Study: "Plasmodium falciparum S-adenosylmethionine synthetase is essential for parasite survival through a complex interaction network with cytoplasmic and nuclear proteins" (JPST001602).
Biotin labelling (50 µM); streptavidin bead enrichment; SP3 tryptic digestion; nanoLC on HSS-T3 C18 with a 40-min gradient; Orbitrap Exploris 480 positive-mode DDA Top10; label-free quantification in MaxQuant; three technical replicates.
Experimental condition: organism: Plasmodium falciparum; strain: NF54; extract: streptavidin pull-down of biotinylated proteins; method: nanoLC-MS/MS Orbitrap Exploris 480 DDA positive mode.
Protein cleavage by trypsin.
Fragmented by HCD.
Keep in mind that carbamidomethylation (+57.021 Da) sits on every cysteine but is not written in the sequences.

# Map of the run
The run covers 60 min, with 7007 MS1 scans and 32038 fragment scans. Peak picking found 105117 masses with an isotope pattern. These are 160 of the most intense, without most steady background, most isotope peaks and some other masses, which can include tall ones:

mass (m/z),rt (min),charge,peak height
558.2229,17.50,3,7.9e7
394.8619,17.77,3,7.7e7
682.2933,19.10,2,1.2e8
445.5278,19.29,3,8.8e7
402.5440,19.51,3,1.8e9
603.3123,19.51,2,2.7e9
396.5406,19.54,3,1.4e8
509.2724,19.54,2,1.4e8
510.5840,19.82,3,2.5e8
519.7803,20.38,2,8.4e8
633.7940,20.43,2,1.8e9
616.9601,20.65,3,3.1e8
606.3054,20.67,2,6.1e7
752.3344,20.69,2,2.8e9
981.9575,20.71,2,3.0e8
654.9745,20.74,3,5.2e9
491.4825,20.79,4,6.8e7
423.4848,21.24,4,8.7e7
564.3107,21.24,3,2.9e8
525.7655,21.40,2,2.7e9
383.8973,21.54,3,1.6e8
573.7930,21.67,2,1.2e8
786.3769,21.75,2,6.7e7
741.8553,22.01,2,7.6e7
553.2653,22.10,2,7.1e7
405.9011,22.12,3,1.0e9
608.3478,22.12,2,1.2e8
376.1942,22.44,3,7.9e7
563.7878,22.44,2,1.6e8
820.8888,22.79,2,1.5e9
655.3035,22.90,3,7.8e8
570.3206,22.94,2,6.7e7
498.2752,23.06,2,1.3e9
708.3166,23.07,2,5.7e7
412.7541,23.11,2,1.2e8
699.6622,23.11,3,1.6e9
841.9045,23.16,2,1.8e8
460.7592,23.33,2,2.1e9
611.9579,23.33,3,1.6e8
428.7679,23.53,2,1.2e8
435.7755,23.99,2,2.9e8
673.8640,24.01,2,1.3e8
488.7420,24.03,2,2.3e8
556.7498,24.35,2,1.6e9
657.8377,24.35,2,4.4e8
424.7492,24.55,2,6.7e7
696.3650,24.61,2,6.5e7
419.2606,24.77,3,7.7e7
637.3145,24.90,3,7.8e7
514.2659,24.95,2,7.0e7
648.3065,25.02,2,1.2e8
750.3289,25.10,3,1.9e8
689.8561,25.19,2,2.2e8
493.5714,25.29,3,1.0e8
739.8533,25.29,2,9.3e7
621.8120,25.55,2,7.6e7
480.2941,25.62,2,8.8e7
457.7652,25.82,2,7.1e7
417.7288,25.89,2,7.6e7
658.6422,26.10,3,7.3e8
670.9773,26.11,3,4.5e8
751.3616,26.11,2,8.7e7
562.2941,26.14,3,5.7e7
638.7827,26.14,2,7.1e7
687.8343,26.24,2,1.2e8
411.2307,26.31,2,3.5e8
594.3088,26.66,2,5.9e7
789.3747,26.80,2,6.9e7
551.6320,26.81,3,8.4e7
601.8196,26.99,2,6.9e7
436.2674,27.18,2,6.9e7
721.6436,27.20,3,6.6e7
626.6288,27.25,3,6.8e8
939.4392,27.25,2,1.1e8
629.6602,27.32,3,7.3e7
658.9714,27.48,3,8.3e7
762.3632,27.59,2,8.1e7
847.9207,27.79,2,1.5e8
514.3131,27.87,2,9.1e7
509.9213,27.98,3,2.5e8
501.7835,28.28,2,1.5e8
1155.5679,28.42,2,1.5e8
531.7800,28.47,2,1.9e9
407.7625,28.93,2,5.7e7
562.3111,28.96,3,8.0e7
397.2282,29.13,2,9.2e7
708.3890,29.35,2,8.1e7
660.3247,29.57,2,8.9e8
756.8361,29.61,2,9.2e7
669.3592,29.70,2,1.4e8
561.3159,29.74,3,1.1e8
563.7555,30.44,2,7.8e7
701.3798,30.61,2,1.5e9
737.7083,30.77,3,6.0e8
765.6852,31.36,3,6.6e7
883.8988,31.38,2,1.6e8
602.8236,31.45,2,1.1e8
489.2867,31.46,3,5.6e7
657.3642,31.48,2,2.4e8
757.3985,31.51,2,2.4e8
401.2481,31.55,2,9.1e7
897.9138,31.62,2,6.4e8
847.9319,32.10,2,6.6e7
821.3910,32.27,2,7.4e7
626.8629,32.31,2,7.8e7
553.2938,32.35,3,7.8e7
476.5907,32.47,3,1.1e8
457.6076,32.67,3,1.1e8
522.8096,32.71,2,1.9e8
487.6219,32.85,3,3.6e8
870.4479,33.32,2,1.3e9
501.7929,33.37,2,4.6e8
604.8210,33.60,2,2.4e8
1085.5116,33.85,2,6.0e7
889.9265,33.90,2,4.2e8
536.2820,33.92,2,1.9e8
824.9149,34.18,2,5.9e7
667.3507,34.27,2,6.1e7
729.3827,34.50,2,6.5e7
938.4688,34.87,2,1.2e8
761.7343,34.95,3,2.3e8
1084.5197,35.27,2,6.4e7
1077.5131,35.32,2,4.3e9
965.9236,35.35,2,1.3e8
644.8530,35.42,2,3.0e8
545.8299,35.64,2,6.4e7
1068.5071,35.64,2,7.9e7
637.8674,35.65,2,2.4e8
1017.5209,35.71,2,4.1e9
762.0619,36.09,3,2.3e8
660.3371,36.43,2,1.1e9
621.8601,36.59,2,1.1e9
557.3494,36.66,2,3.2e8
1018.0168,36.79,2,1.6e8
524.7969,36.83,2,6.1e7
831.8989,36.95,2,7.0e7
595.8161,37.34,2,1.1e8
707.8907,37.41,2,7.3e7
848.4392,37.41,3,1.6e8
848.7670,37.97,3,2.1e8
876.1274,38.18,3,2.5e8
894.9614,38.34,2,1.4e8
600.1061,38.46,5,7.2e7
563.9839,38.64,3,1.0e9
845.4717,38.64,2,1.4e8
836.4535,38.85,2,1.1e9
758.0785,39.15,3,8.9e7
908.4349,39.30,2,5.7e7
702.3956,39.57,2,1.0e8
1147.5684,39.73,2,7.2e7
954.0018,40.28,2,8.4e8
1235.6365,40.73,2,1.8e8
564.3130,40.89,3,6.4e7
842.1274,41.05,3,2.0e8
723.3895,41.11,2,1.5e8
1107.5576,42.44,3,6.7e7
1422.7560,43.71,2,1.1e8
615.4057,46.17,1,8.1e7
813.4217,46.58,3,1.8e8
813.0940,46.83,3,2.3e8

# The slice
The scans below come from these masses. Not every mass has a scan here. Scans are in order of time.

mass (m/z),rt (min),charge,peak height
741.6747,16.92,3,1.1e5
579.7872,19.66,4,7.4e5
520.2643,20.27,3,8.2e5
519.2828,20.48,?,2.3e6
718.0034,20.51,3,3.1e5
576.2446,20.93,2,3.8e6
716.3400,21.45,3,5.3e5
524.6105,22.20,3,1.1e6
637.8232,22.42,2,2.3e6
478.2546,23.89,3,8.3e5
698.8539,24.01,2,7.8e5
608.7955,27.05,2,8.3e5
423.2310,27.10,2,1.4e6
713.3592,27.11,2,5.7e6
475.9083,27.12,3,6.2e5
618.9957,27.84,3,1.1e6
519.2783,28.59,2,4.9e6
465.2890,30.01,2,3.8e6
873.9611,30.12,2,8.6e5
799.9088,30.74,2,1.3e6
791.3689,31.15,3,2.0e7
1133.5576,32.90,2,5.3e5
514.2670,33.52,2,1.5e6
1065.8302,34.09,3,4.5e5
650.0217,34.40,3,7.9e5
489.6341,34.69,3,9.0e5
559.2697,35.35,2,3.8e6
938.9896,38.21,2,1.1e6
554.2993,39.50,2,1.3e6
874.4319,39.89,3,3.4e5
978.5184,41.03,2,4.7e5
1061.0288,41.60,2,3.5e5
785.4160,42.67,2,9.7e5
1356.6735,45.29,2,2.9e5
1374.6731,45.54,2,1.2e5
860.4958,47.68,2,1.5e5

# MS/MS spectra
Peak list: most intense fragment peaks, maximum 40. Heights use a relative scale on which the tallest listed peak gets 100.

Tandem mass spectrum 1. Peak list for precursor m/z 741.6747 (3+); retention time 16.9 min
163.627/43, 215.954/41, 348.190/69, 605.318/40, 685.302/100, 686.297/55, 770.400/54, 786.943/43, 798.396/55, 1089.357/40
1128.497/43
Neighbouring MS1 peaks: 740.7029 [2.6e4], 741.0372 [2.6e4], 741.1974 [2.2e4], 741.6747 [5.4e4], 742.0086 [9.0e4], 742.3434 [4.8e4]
Top candidate: RGDNQNLQSDNQNYDISNK
How sure: weak, 60%
Close rivals: none of these (weak, 40%)
Marked peaks:
348.190	y3
685.302	b6
798.396	b7
1128.497	b10

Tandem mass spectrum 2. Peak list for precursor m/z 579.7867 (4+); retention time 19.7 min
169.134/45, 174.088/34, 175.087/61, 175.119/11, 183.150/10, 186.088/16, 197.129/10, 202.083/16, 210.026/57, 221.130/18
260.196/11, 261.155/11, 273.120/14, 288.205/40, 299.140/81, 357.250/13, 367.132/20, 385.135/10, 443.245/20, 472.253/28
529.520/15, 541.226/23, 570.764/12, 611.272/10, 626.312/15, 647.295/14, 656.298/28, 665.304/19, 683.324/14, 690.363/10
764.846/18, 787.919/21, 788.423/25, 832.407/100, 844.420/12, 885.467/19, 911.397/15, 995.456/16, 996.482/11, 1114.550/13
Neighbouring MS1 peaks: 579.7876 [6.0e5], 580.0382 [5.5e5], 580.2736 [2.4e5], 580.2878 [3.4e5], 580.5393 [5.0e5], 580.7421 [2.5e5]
Top candidate: NSPVDNDPIIHNDPTSKPNNK
How sure: strong, 90%
Marked peaks:
174.088	a2
202.083	b2
261.155	y2
299.140	b3
443.245	y8++
472.253	y4
529.520	y19++++
541.226	internal-PVDND
626.312	y11++
690.363	internal-PIIHND
764.846	b14++
787.919	y14++
788.423	y7
885.467	y8
1114.550	y10

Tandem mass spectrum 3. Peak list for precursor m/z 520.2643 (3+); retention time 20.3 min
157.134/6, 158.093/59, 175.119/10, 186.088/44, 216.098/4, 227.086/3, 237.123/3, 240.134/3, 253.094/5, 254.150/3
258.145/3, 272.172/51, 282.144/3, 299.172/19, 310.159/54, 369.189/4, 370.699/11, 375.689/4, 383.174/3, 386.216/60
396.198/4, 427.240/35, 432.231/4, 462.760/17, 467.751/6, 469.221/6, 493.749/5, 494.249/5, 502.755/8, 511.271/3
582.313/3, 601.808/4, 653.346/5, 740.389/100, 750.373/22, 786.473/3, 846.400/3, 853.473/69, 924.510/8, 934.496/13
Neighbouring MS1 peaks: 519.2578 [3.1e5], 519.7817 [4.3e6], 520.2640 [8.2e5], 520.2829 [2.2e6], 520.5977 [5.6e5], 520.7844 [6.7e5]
Top candidate: NEIDKLNNDINEK
How sure: weak, 60%
Close rivals: none of these (weak, 40%)
Marked peaks:
216.098	a2
258.145	y2-H2O
601.808	y10++
846.400	y7

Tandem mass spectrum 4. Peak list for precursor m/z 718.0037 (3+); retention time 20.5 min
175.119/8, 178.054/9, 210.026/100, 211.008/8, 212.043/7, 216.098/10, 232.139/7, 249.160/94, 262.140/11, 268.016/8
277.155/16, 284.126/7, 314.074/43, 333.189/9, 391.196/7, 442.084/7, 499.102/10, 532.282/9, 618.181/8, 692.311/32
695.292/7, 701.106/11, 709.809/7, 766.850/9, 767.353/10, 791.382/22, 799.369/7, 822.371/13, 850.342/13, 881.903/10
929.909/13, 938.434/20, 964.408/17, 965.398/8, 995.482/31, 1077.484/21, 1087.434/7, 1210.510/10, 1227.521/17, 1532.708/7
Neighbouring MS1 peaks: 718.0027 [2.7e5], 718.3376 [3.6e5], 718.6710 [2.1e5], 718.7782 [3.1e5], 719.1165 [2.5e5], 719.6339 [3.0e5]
Top candidate: YINTQNNNIINHQCYDK
How sure: strong, 90%
Marked peaks:
249.160	a2
262.140	y2
277.155	b2
391.196	b3
695.292	y5-H2O
766.850	y12++
767.353	y12++ iso1
822.371	y13-NH3++
850.342	y6
929.909	y15-NH3++
938.434	y15++
964.408	y7
1077.484	y8
1532.708	y12

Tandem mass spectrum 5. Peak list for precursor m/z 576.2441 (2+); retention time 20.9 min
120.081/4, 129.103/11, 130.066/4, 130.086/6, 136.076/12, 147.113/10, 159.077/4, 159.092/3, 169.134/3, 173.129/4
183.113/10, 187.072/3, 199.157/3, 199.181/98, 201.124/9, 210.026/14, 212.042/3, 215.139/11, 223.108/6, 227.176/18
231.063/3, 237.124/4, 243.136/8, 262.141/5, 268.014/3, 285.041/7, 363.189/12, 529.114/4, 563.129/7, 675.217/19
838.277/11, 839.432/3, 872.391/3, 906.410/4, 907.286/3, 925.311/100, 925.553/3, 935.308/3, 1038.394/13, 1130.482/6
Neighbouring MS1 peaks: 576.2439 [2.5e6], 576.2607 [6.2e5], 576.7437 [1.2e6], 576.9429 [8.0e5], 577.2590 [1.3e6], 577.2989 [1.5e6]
Top candidate: no peptide assigned

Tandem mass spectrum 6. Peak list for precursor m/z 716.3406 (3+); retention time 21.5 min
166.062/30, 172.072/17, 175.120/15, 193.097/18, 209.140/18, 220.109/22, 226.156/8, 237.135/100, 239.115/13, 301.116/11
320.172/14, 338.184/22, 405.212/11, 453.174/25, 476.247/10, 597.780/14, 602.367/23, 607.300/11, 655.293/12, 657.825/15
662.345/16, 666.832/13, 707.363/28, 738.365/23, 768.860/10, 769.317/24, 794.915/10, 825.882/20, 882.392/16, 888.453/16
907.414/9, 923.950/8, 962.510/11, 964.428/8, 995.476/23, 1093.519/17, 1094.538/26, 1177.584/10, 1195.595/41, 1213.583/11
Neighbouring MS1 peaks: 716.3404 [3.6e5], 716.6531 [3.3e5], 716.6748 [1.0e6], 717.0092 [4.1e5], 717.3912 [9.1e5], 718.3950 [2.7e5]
Top candidate: NGEEELYVNHNSVSVASGNK
How sure: strong, 90%
Marked peaks:
172.072	b2
301.116	b3
405.212	y4
476.247	y5
607.300	y12++
662.345	y7
738.365	y14++
794.915	y15++
923.950	y17++
1195.595	y12-H2O
1213.583	y12

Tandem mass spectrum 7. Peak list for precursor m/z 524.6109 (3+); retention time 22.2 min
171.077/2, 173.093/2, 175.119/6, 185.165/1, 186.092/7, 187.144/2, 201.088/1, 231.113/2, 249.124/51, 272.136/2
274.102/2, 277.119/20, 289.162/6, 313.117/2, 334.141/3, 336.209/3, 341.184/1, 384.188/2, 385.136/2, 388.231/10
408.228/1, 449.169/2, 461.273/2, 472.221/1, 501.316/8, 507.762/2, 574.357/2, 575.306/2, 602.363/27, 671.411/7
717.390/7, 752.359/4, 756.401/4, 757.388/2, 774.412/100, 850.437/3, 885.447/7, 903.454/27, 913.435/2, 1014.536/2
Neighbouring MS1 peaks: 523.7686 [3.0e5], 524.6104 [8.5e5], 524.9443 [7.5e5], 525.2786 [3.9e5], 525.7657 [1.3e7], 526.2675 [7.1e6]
Top candidate: ESNVKPDMPINTVK
How sure: strong, 90%
Marked peaks:
313.117	b3-H2O
336.209	y6++
461.273	y4
574.357	y5
671.411	y6
752.359	b7-H2O
1014.536	y9

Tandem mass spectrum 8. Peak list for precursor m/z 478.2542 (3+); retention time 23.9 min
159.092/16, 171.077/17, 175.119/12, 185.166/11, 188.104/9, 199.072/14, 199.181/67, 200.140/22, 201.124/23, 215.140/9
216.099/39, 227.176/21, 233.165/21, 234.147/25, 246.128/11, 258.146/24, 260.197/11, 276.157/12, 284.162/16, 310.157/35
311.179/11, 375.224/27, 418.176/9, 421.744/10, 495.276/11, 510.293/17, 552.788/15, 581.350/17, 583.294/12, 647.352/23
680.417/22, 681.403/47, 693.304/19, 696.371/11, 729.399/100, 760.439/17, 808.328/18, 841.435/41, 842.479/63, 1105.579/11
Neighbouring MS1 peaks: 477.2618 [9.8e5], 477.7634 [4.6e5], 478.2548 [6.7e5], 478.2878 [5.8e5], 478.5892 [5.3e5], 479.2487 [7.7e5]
Top candidate: TNIDTQIHYLSK
How sure: very strong, 99%
Marked peaks:
188.104	a2
199.072	b2-NH3
216.099	b2
234.147	y2
495.276	y8++
510.293	y4
552.788	y9++
647.352	y5
760.439	y6

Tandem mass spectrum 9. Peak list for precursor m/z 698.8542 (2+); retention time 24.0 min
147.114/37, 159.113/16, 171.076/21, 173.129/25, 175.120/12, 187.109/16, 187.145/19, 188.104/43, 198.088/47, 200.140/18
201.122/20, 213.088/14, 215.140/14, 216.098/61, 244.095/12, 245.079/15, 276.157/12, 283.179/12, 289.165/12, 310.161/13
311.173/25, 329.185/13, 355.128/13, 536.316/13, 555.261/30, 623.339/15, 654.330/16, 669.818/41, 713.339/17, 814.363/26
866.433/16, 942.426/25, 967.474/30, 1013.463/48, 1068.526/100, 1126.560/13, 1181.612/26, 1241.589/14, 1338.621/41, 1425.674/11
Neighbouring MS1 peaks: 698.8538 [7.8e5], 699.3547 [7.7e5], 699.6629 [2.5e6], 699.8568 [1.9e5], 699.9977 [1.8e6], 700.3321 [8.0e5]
Top candidate: NTITTNESFIEK
How sure: very strong, 99%
Marked peaks:
147.114	y1
187.145	internal-TI-CO
188.104	a2
198.088	b2-H2O
215.140	internal-TI
216.098	b2
244.095	internal-NE
276.157	y2
311.173	b3-H2O
329.185	b3
536.316	y4
623.339	y5
866.433	y7
967.474	y8
1068.526	y9
1181.612	y10
Likely also present: VSIDEQSPDIAQCVHENR, charge 3, m/z 699.66; its peaks: y1 175.120, b2 187.109, y2 289.165, y6 814.363, y7 942.426, y8 1013.463, y11 1338.621

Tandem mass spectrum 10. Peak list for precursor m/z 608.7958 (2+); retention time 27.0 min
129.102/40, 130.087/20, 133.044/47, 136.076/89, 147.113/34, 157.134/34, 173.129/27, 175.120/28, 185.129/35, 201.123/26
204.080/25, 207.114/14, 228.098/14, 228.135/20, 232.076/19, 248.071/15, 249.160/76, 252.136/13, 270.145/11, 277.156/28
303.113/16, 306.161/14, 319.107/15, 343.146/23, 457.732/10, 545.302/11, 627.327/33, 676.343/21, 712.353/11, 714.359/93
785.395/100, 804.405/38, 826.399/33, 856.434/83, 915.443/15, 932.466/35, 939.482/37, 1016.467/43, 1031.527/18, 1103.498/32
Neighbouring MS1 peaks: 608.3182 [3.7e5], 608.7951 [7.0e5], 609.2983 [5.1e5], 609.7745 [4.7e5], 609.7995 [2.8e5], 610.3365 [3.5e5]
Top candidate: no reliable match

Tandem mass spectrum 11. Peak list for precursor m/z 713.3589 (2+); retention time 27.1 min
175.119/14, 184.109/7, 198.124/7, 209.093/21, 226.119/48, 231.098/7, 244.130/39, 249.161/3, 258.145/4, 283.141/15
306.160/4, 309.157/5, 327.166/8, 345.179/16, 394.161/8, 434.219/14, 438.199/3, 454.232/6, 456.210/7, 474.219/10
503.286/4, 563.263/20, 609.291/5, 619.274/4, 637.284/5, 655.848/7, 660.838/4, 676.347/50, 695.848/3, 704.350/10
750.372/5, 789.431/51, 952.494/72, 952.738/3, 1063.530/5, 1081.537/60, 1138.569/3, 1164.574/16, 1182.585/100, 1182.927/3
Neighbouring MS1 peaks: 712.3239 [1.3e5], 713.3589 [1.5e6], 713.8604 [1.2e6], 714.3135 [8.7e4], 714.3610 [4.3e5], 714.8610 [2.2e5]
Top candidate: DKTEYILEQMR
How sure: very strong, 99%
Marked peaks:
175.119	y1
226.119	b2-H2O
231.098	internal-TE
244.130	b2
306.160	y2
327.166	b3-H2O
345.179	b3
394.161	internal-TEY
434.219	y3
456.210	b4-H2O
474.219	b4
563.263	y4
609.291	a5
619.274	b5-H2O
637.284	b5
655.848	y10++
676.347	y5
704.350	precursor-H2O++
750.372	b6
789.431	y6
952.494	y7
1063.530	y8-H2O
1081.537	y8
1164.574	y9-H2O
1182.585	y9

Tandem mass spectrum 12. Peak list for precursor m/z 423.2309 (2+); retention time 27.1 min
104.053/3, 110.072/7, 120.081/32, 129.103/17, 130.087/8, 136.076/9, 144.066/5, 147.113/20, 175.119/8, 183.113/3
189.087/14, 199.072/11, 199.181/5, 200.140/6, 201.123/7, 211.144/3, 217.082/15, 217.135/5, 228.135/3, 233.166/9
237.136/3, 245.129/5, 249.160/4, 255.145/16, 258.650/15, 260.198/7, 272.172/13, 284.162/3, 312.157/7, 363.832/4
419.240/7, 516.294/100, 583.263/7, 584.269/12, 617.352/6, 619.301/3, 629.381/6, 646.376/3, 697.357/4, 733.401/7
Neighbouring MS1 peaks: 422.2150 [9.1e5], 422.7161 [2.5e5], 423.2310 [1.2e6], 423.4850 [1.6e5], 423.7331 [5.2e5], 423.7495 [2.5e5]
Top candidate: DTIPFPR
How sure: strong, 90%
Marked peaks:
120.081	Imm-F
175.119	y1
189.087	a2
199.072	b2-H2O
211.144	internal-IP
217.082	b2
217.135	internal-PF-CO
245.129	internal-PF
255.145	y2-NH3
258.650	y4++
272.172	y2
312.157	b3-H2O
419.240	y3
516.294	y4
629.381	y5

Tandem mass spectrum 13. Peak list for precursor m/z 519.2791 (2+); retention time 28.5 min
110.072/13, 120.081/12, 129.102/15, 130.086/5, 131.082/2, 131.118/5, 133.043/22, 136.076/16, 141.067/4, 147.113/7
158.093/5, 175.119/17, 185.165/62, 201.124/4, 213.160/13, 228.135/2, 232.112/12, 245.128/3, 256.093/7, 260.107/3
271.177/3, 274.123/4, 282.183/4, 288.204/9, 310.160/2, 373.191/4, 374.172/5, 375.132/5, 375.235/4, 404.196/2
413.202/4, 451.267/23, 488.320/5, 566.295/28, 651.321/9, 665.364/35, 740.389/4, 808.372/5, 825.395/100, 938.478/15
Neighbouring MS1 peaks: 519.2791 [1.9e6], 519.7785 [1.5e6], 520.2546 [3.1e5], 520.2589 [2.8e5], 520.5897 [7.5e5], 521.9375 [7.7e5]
Top candidate: VLCVDYLR
How sure: very strong, 99%
Marked peaks:
133.043	Imm-C(cam)
136.076	Imm-Y
158.093	y1-NH3
175.119	y1
185.165	a2
213.160	b2
232.112	internal-CV-CO
260.107	internal-CV
271.177	y2-NH3
274.123	internal-LC
288.204	y2
373.191	b3
375.132	internal-CVD
404.196	y6-H2O++
413.202	y6++
451.267	y3
566.295	y4
665.364	y5
808.372	y6-NH3
825.395	y6
938.478	y7

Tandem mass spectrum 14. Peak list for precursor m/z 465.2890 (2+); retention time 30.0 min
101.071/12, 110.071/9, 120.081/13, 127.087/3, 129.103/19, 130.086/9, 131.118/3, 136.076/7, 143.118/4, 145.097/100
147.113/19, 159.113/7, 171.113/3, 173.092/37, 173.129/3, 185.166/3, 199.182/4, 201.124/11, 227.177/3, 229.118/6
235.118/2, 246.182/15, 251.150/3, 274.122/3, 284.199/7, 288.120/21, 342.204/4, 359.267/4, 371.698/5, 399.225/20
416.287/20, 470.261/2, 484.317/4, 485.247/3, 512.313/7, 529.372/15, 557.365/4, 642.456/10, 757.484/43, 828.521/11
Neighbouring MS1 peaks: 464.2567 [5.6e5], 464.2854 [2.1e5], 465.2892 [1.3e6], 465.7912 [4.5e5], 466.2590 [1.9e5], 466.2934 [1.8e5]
Top candidate: TADLIGIVK
How sure: very strong, 99%
Marked peaks:
129.103	y1-H2O
130.086	y1-NH3
143.118	internal-IG-CO
145.097	a2
147.113	y1
171.113	internal-IG
173.092	b2
199.182	internal-LI-CO
201.124	internal-DL-CO
227.177	internal-LI
229.118	internal-DL
246.182	y2
284.199	internal-LIG
288.120	b3
342.204	internal-DLI
359.267	y3
399.225	internal-DLIG
416.287	y4
529.372	y5
642.456	y6
757.484	y7
828.521	y8

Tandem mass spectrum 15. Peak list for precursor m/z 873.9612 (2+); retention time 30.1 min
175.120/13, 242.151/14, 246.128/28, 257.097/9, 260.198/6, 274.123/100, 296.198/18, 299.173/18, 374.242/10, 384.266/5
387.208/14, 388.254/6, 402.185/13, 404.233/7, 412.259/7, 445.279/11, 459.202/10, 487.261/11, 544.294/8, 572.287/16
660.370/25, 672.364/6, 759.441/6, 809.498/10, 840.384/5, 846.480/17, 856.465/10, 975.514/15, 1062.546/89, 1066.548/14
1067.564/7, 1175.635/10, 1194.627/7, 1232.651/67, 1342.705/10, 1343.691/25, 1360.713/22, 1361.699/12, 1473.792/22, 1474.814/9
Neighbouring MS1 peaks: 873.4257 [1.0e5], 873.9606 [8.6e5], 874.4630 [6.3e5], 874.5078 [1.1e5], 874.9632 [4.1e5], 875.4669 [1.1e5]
Top candidate: ICIQGISESVSQANIK
How sure: very strong, 99%
Marked peaks:
242.151	internal-IQ
246.128	a2
260.198	y2
274.123	b2
299.173	internal-IQG
374.242	y3
387.208	b3
402.185	internal-CIQ
412.259	internal-IQGI
445.279	y4
459.202	internal-CIQG
544.294	a5
572.287	b5
660.370	y6
759.441	y7
846.480	y8
975.514	y9
1062.546	y10
1175.635	y11
1232.651	y12
1342.705	y13-H2O
1343.691	y13-NH3
1360.713	y13
1473.792	y14

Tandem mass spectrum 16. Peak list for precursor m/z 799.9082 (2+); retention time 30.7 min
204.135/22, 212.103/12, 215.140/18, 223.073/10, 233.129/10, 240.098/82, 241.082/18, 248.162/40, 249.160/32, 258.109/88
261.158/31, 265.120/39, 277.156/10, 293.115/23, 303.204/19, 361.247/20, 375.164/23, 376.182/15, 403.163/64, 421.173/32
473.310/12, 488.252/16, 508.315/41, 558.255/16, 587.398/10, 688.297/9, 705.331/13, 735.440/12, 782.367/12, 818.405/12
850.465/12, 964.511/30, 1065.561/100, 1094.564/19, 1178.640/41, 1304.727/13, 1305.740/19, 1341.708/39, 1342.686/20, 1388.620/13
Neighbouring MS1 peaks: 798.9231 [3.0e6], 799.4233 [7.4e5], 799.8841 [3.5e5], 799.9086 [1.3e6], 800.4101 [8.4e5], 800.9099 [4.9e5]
Top candidate: EQYITNDNIFITK
How sure: very strong, 99%
Marked peaks:
215.140	internal-IT
240.098	b2-H2O
241.082	b2-NH3
248.162	y2
249.160	internal-YI-CO
258.109	b2
277.156	internal-YI
361.247	y3
403.163	b3-H2O
421.173	b3
508.315	y4
735.440	y6
850.465	y7
964.511	y8
1065.561	y9
1178.640	y10
1341.708	y11

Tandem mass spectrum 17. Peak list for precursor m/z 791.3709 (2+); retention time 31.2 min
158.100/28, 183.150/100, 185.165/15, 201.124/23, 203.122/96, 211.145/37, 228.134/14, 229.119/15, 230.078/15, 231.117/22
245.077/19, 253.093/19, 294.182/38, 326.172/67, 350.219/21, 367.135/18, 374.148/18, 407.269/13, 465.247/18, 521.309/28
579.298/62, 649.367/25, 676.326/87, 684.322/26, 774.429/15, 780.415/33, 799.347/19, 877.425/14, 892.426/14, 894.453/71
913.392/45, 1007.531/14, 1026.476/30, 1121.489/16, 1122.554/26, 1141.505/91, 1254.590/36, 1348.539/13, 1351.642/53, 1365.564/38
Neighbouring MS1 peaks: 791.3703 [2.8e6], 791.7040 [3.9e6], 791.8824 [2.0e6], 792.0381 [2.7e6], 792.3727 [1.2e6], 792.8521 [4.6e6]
Top candidate: not identified
A peptide near this m/z would explain some peaks: IVHDNPDTNDEDINMQNLFK, charge 3, m/z 791.37; its peaks: y2 294.182, b3 350.219, b4 465.247, y4 521.309, y5 649.367, y7 894.453, y8 1007.531, b10 1121.489, y9 1122.554, b12 1365.564

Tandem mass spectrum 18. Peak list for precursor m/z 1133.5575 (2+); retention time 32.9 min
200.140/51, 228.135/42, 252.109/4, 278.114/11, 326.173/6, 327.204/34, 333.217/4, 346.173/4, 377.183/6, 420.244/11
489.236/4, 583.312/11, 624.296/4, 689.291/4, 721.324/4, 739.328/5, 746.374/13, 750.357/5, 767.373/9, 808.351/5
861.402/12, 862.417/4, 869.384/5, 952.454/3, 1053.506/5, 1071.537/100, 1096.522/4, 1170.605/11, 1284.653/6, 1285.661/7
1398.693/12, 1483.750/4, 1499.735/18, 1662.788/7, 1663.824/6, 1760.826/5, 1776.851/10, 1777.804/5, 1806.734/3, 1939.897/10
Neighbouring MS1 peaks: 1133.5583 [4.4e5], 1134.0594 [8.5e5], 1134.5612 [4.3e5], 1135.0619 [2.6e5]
Top candidate: NIVYNYTNNVPIDYYSSVK
How sure: very strong, 99%
Marked peaks:
200.140	a2
228.135	b2
278.114	internal-YN
326.173	internal-PID
327.204	b3
333.217	y3
377.183	internal-VYN
420.244	y4
489.236	internal-PIDY
583.312	y5
739.328	internal-PIDYYS
746.374	y6
750.357	b6-NH3
767.373	b6
861.402	y7
1071.537	y9
1096.522	b9
1170.605	y10
1284.653	y11
1285.661	y11 iso1
1398.693	y12
1499.735	y13
1662.788	y14
1776.851	y15
1939.897	y16

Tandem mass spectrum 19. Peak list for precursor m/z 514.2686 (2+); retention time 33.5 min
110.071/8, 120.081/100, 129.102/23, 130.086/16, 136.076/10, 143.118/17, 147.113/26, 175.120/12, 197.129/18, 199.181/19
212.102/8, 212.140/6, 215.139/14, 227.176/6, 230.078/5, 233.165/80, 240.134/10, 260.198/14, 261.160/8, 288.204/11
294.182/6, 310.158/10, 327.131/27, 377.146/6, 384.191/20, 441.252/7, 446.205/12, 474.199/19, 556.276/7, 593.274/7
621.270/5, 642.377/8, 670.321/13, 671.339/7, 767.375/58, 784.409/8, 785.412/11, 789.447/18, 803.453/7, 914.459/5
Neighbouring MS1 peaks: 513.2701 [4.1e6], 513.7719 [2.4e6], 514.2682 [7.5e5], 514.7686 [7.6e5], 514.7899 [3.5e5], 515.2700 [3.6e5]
Top candidate: FIPNDFFK
How sure: very strong, 99%
Marked peaks:
120.081	Imm-F
129.102	y1-H2O
130.086	y1-NH3
147.113	y1
212.102	internal-PN
230.078	internal-ND
233.165	a2
261.160	b2
294.182	y2
327.131	internal-PND
377.146	internal-NDF
384.191	y6++
441.252	y3
474.199	internal-PNDF
556.276	y4
621.270	internal-PNDFF
670.321	y5
767.375	y6

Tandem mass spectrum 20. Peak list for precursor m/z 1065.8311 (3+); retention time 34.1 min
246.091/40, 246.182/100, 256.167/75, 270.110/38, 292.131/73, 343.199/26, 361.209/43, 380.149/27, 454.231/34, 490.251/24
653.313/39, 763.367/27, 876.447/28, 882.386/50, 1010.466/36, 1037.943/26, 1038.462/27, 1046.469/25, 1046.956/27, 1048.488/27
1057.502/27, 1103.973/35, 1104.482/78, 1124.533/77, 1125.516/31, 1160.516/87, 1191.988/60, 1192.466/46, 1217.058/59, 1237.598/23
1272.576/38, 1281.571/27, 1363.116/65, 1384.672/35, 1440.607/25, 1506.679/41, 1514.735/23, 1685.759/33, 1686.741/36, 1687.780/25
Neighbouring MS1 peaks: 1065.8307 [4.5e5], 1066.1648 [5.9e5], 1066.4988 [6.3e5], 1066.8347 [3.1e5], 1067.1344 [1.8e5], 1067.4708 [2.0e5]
Top candidate: ALASEYQILDENYGDEFINKNDYEDVK
How sure: very strong, 99%
Marked peaks:
246.182	y2
256.167	b3
292.131	internal-YQ
343.199	b4
361.209	y3
454.231	b5-H2O
490.251	y4
653.313	y5
763.367	b7
876.447	b8
882.386	y7
1010.466	y8
1037.943	y17-NH3++
1046.469	y17++
1103.973	y18++
1104.482	y18++ iso1
1124.533	y9
1160.516	y19++
1217.058	y20++
1237.598	y10
1272.576	y21-NH3++
1384.672	y11
1685.759	y14

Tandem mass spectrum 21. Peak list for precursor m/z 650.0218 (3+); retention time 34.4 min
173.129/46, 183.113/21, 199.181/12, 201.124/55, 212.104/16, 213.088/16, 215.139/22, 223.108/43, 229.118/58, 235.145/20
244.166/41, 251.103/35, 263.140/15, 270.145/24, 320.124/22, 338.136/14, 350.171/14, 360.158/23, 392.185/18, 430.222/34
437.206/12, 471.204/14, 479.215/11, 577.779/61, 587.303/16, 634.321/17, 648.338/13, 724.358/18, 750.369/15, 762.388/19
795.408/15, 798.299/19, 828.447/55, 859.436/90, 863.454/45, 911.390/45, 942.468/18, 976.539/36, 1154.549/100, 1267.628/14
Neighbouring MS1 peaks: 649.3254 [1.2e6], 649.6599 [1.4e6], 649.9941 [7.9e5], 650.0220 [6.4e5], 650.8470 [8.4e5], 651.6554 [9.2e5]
Top candidate: LTEKDYILIPNVCIEK
How sure: very strong, 99%
Marked peaks:
215.139	b2
392.185	internal-DYI
430.222	y7++
471.204	internal-PNVC
587.303	b5
648.338	y5
750.369	b6
762.388	y6
828.447	b14-NH3++
859.436	y7
863.454	b7
976.539	b8

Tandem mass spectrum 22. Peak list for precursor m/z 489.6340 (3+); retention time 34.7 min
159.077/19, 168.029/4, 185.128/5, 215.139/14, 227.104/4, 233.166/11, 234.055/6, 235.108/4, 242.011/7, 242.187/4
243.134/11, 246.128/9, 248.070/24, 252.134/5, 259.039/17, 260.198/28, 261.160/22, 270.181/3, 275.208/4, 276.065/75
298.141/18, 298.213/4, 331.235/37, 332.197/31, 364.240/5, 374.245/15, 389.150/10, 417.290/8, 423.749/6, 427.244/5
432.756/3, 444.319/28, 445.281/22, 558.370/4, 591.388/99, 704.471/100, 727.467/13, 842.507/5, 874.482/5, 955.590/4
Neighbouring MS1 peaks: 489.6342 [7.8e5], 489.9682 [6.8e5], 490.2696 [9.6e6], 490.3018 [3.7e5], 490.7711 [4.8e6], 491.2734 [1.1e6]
Top candidate: LELGVLDPEIIKK
How sure: strong, 90%
Marked peaks:
215.139	a2
243.134	b2
275.208	y2
364.240	y6++
727.467	y6
842.507	y7
955.590	y8
Likely also present: DCIFLALK, charge 2, m/z 490.27; its peaks: y2 260.198, b2 276.065, y3 331.235, b3 389.150, y4 444.319, y5 591.388, y6 704.471

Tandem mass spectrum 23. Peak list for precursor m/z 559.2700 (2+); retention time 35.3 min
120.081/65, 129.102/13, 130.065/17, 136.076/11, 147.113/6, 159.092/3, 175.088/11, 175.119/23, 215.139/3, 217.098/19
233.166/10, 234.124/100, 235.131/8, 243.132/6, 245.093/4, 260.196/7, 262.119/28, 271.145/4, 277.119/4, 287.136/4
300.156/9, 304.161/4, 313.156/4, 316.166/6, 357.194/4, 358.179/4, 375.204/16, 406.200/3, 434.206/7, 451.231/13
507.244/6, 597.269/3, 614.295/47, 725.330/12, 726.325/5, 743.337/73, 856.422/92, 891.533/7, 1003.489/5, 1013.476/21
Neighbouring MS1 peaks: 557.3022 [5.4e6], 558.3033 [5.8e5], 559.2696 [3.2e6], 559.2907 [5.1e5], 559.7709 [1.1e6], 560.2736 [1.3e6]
Top candidate: NFLEYFER
How sure: very strong, 99%
Marked peaks:
120.081	Imm-F
136.076	Imm-Y
175.119	y1
234.124	a2
245.093	b2-NH3
262.119	b2
277.119	internal-FE
287.136	y2-NH3
304.161	y2
357.194	b3-H2O
358.179	b3-NH3
375.204	b3
406.200	internal-LEY
434.206	y3-NH3
451.231	y3
597.269	y4-NH3
614.295	y4
725.330	y5-H2O
743.337	y5
856.422	y6
1003.489	y7

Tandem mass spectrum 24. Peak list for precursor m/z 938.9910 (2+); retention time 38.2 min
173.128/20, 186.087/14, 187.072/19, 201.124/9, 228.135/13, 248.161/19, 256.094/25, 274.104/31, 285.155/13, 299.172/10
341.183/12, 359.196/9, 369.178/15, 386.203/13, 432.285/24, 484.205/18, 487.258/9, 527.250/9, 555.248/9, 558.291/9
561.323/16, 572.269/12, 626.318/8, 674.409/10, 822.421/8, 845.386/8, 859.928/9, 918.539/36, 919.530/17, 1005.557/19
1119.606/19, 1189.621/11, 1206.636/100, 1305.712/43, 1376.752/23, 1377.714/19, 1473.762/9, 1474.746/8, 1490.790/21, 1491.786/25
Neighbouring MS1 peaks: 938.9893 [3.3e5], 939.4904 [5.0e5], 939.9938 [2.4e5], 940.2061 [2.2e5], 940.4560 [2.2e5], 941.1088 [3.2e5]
Top candidate: GESINAVSNSPFLEALTK
How sure: very strong, 99%
Marked peaks:
173.128	internal-SI-CO
186.087	internal-NA
187.072	b2
201.124	internal-SI
228.135	internal-IN
248.161	y2
256.094	b3-H2O
274.104	b3
285.155	internal-NAV
299.172	internal-INA
369.178	b4-H2O
386.203	internal-SINA
432.285	y4
484.205	b5-NH3
487.258	internal-PFLE
555.248	b6-NH3
558.291	internal-PFLEA
561.323	y5
572.269	b6
674.409	y6
918.539	y8
1005.557	y9
1119.606	y10
1189.621	y11-NH3
1206.636	y11
1305.712	y12
1376.752	y13
1473.762	y14-NH3
1490.790	y14
1491.786	y14 iso1

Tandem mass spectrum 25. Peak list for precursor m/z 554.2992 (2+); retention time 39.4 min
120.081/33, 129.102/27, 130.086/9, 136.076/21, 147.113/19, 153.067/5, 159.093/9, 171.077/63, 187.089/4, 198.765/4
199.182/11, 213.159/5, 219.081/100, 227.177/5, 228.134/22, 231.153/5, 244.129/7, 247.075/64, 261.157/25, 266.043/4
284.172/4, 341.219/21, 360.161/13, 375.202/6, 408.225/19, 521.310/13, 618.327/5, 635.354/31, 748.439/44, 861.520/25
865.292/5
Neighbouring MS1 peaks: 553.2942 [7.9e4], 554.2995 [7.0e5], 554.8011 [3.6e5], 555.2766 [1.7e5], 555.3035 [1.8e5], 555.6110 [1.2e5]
Top candidate: DMLLNLFNK
How sure: very strong, 99%
Marked peaks:
120.081	Imm-F
129.102	y1-H2O
130.086	y1-NH3
147.113	y1
199.182	internal-LL-CO
219.081	a2
227.177	internal-LL
228.134	internal-LN
244.129	y2-NH3
247.075	b2
261.157	y2
341.219	internal-LLN
360.161	b3
375.202	internal-NLF
408.225	y3
521.310	y4
618.327	y5-NH3
635.354	y5
748.439	y6
861.520	y7

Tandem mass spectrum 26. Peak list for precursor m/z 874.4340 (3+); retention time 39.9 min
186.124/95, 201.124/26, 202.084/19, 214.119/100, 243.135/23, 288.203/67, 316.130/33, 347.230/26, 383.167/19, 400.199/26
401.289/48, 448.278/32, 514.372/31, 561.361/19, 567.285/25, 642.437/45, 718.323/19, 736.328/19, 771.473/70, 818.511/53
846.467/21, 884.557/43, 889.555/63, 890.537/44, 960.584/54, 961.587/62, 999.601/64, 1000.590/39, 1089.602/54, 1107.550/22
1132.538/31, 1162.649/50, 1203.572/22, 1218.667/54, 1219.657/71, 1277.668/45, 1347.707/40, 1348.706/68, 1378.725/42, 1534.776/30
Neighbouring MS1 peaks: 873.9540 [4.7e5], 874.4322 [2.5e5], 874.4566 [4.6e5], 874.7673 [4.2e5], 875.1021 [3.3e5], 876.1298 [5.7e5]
Top candidate: not identified

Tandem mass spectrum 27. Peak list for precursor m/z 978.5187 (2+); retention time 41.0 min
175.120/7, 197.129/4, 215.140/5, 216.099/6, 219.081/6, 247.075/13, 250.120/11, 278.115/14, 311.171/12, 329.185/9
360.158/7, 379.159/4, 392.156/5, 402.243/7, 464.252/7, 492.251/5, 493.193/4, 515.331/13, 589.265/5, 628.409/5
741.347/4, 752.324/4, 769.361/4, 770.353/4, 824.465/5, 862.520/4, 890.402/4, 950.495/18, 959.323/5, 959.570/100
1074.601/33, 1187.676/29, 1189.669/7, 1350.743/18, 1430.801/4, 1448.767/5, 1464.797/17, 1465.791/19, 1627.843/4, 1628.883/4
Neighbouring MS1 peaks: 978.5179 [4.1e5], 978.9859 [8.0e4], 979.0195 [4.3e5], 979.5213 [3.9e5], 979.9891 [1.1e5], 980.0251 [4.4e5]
Top candidate: ITNYNYLDPYAIILNR
How sure: very strong, 99%
Marked peaks:
175.120	y1
197.129	b2-H2O
215.140	b2
216.099	internal-TN
250.120	internal-NY-CO
278.115	internal-NY
311.171	b3-H2O
329.185	b3
392.156	internal-NYN
402.243	y3
464.252	a4
492.251	b4
515.331	y4
589.265	b5-NH3
628.409	y5
752.324	b6-NH3
769.361	b6
862.520	y7
959.570	y8
1074.601	y9
1187.676	y10
1350.743	y11
1464.797	y12
1465.791	y12 iso1
1627.843	y13

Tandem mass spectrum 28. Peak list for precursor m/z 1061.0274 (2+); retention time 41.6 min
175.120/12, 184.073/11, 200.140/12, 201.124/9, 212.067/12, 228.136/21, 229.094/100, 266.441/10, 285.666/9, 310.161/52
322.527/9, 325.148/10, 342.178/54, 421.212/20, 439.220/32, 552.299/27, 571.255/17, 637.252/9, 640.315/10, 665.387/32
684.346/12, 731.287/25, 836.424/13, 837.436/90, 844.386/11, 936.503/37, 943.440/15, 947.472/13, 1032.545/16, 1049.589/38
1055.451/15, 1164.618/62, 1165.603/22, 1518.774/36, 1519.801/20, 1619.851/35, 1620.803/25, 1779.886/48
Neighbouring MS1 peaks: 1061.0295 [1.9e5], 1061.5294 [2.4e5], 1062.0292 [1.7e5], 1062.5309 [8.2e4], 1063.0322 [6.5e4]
Top candidate: NNICTK[Biotin]DLVGDLLEYK
How sure: strong, 90%
Marked peaks:
200.140	internal-NI-CO
212.067	b2-NH3
228.136	internal-NI
229.094	b2
325.148	b3-NH3
342.178	b3
421.212	y3-H2O
439.220	y3
552.299	y4
571.255	internal-TK[Biotin]D
665.387	y5
731.287	internal-CTK[Biotin]D
837.436	y7
936.503	y8
1049.589	y9
1164.618	y10
1518.774	y11
1619.851	y12
1779.886	y13

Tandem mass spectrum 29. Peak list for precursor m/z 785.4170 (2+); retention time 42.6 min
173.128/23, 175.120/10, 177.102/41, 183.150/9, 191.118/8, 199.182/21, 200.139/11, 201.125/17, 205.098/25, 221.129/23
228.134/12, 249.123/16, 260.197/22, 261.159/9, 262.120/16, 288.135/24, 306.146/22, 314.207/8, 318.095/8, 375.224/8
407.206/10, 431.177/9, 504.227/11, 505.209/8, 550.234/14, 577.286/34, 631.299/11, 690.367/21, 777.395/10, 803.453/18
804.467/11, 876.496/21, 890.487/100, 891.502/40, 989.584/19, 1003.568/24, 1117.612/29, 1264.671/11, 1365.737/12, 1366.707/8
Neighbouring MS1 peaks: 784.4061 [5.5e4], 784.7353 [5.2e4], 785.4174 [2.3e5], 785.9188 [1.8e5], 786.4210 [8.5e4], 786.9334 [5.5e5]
Top candidate: GFTFNISLLSDDIK
How sure: very strong, 99%
Marked peaks:
173.128	internal-IS-CO
177.102	a2
200.139	internal-NI-CO
201.125	internal-IS
205.098	b2
221.129	internal-FT-CO
228.134	internal-NI
249.123	internal-FT
260.197	y2
262.120	internal-FN
288.135	b3-H2O
306.146	b3
314.207	internal-ISL
318.095	internal-SDD
375.224	y3
431.177	internal-LSDD
550.234	b5-NH3
577.286	y5
690.367	y6
803.453	y7
890.487	y8
1003.568	y9
1117.612	y10
1264.671	y11
1365.737	y12

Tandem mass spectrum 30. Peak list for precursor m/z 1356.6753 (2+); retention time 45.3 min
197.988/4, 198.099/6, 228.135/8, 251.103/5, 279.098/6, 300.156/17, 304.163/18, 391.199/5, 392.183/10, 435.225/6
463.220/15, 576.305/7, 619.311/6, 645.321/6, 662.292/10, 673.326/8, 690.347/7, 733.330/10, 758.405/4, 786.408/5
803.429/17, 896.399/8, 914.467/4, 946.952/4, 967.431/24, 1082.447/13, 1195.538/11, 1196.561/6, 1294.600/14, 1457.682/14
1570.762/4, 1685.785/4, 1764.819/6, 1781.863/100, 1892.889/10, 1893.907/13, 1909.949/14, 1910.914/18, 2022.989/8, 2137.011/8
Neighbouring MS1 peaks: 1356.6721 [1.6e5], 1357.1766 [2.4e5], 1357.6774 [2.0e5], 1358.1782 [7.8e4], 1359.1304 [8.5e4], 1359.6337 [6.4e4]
Top candidate: AIDYLNLQPNLYVIDAYAGWDER
How sure: very strong, 99%
Marked peaks:
228.135	internal-LN
251.103	internal-DY-CO
279.098	internal-DY
300.156	b3
304.163	y2
391.199	internal-YLN
392.183	internal-IDY
435.225	a4
463.220	b4
576.305	b5
662.292	y5
673.326	b6-NH3
690.347	b6
733.330	y6
786.408	b7-NH3
803.429	b7
896.399	y7
914.467	b8-NH3
946.952	y16-NH3++
967.431	y8
1082.447	y9
1195.538	y10
1294.600	y11
1457.682	y12
1570.762	y13
1764.819	y15-NH3
1781.863	y15
1892.889	y16-NH3
1893.907	y16-NH3 iso1
2022.989	y17
2137.011	y18

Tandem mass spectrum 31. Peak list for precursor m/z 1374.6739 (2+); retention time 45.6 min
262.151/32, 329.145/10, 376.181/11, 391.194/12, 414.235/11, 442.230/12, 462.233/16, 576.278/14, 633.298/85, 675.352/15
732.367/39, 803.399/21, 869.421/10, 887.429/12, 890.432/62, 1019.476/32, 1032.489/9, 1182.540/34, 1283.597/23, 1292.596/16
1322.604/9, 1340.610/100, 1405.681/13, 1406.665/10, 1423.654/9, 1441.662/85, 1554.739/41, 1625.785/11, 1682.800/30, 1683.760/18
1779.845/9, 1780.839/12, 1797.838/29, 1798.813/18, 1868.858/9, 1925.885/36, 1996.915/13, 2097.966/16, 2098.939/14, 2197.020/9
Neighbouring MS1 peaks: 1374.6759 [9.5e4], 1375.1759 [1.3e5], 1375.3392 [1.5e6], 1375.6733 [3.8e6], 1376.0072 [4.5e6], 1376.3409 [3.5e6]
Top candidate: DNLELQNFLQNCQELTLWINDK
How sure: weak, 60%
Close rivals: none of these (weak, 40%)
Marked peaks:
376.181	y3
675.352	y5

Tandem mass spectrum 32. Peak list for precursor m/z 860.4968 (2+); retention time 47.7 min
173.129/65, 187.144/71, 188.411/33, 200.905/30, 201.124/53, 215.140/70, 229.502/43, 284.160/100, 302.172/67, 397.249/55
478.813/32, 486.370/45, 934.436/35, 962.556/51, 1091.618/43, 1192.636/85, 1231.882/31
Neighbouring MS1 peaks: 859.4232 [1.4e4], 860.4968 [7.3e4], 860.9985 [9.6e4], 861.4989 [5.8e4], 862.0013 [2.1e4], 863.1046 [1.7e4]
Top candidate: SLTLLTEFDDVILIK
How sure: strong, 90%
Marked peaks:
173.129	a2
187.144	internal-LT-CO
201.124	b2
215.140	internal-LT
284.160	b3-H2O
302.172	b3
397.249	b4-H2O
486.370	y4
962.556	y8
1091.618	y9
1192.636	y10

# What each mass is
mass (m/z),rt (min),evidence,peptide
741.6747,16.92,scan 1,RGDNQNLQSDNQNYDISNK (uncertain)
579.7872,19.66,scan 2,NSPVDNDPIIHNDPTSKPNNK
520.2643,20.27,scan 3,NEIDKLNNDINEK (uncertain)
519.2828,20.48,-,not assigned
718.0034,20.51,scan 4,YINTQNNNIINHQCYDK
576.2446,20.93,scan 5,not assigned
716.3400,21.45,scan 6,NGEEELYVNHNSVSVASGNK
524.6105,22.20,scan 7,ESNVKPDMPINTVK
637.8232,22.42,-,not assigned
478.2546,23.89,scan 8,TNIDTQIHYLSK
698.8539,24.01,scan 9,NTITTNESFIEK
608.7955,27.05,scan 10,not assigned
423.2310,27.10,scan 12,DTIPFPR
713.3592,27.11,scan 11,DKTEYILEQMR
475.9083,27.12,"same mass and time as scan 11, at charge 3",DKTEYILEQMR
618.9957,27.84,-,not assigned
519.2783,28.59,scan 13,VLCVDYLR
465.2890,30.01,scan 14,TADLIGIVK
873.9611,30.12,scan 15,ICIQGISESVSQANIK
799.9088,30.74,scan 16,EQYITNDNIFITK
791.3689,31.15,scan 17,not assigned
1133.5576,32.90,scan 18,NIVYNYTNNVPIDYYSSVK
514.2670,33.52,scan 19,FIPNDFFK
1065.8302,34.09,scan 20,ALASEYQILDENYGDEFINKNDYEDVK
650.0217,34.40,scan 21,LTEKDYILIPNVCIEK
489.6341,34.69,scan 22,LELGVLDPEIIKK
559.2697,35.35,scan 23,NFLEYFER
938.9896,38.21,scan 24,GESINAVSNSPFLEALTK
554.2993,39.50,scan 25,DMLLNLFNK
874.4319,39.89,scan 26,not assigned
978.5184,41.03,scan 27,ITNYNYLDPYAIILNR
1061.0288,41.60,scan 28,NNICTK[Biotin]DLVGDLLEYK
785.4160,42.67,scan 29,GFTFNISLLSDDIK
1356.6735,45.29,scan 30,AIDYLNLQPNLYVIDAYAGWDER
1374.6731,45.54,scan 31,DNLELQNFLQNCQELTLWINDK (uncertain)
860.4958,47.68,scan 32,SLTLLTEFDDVILIK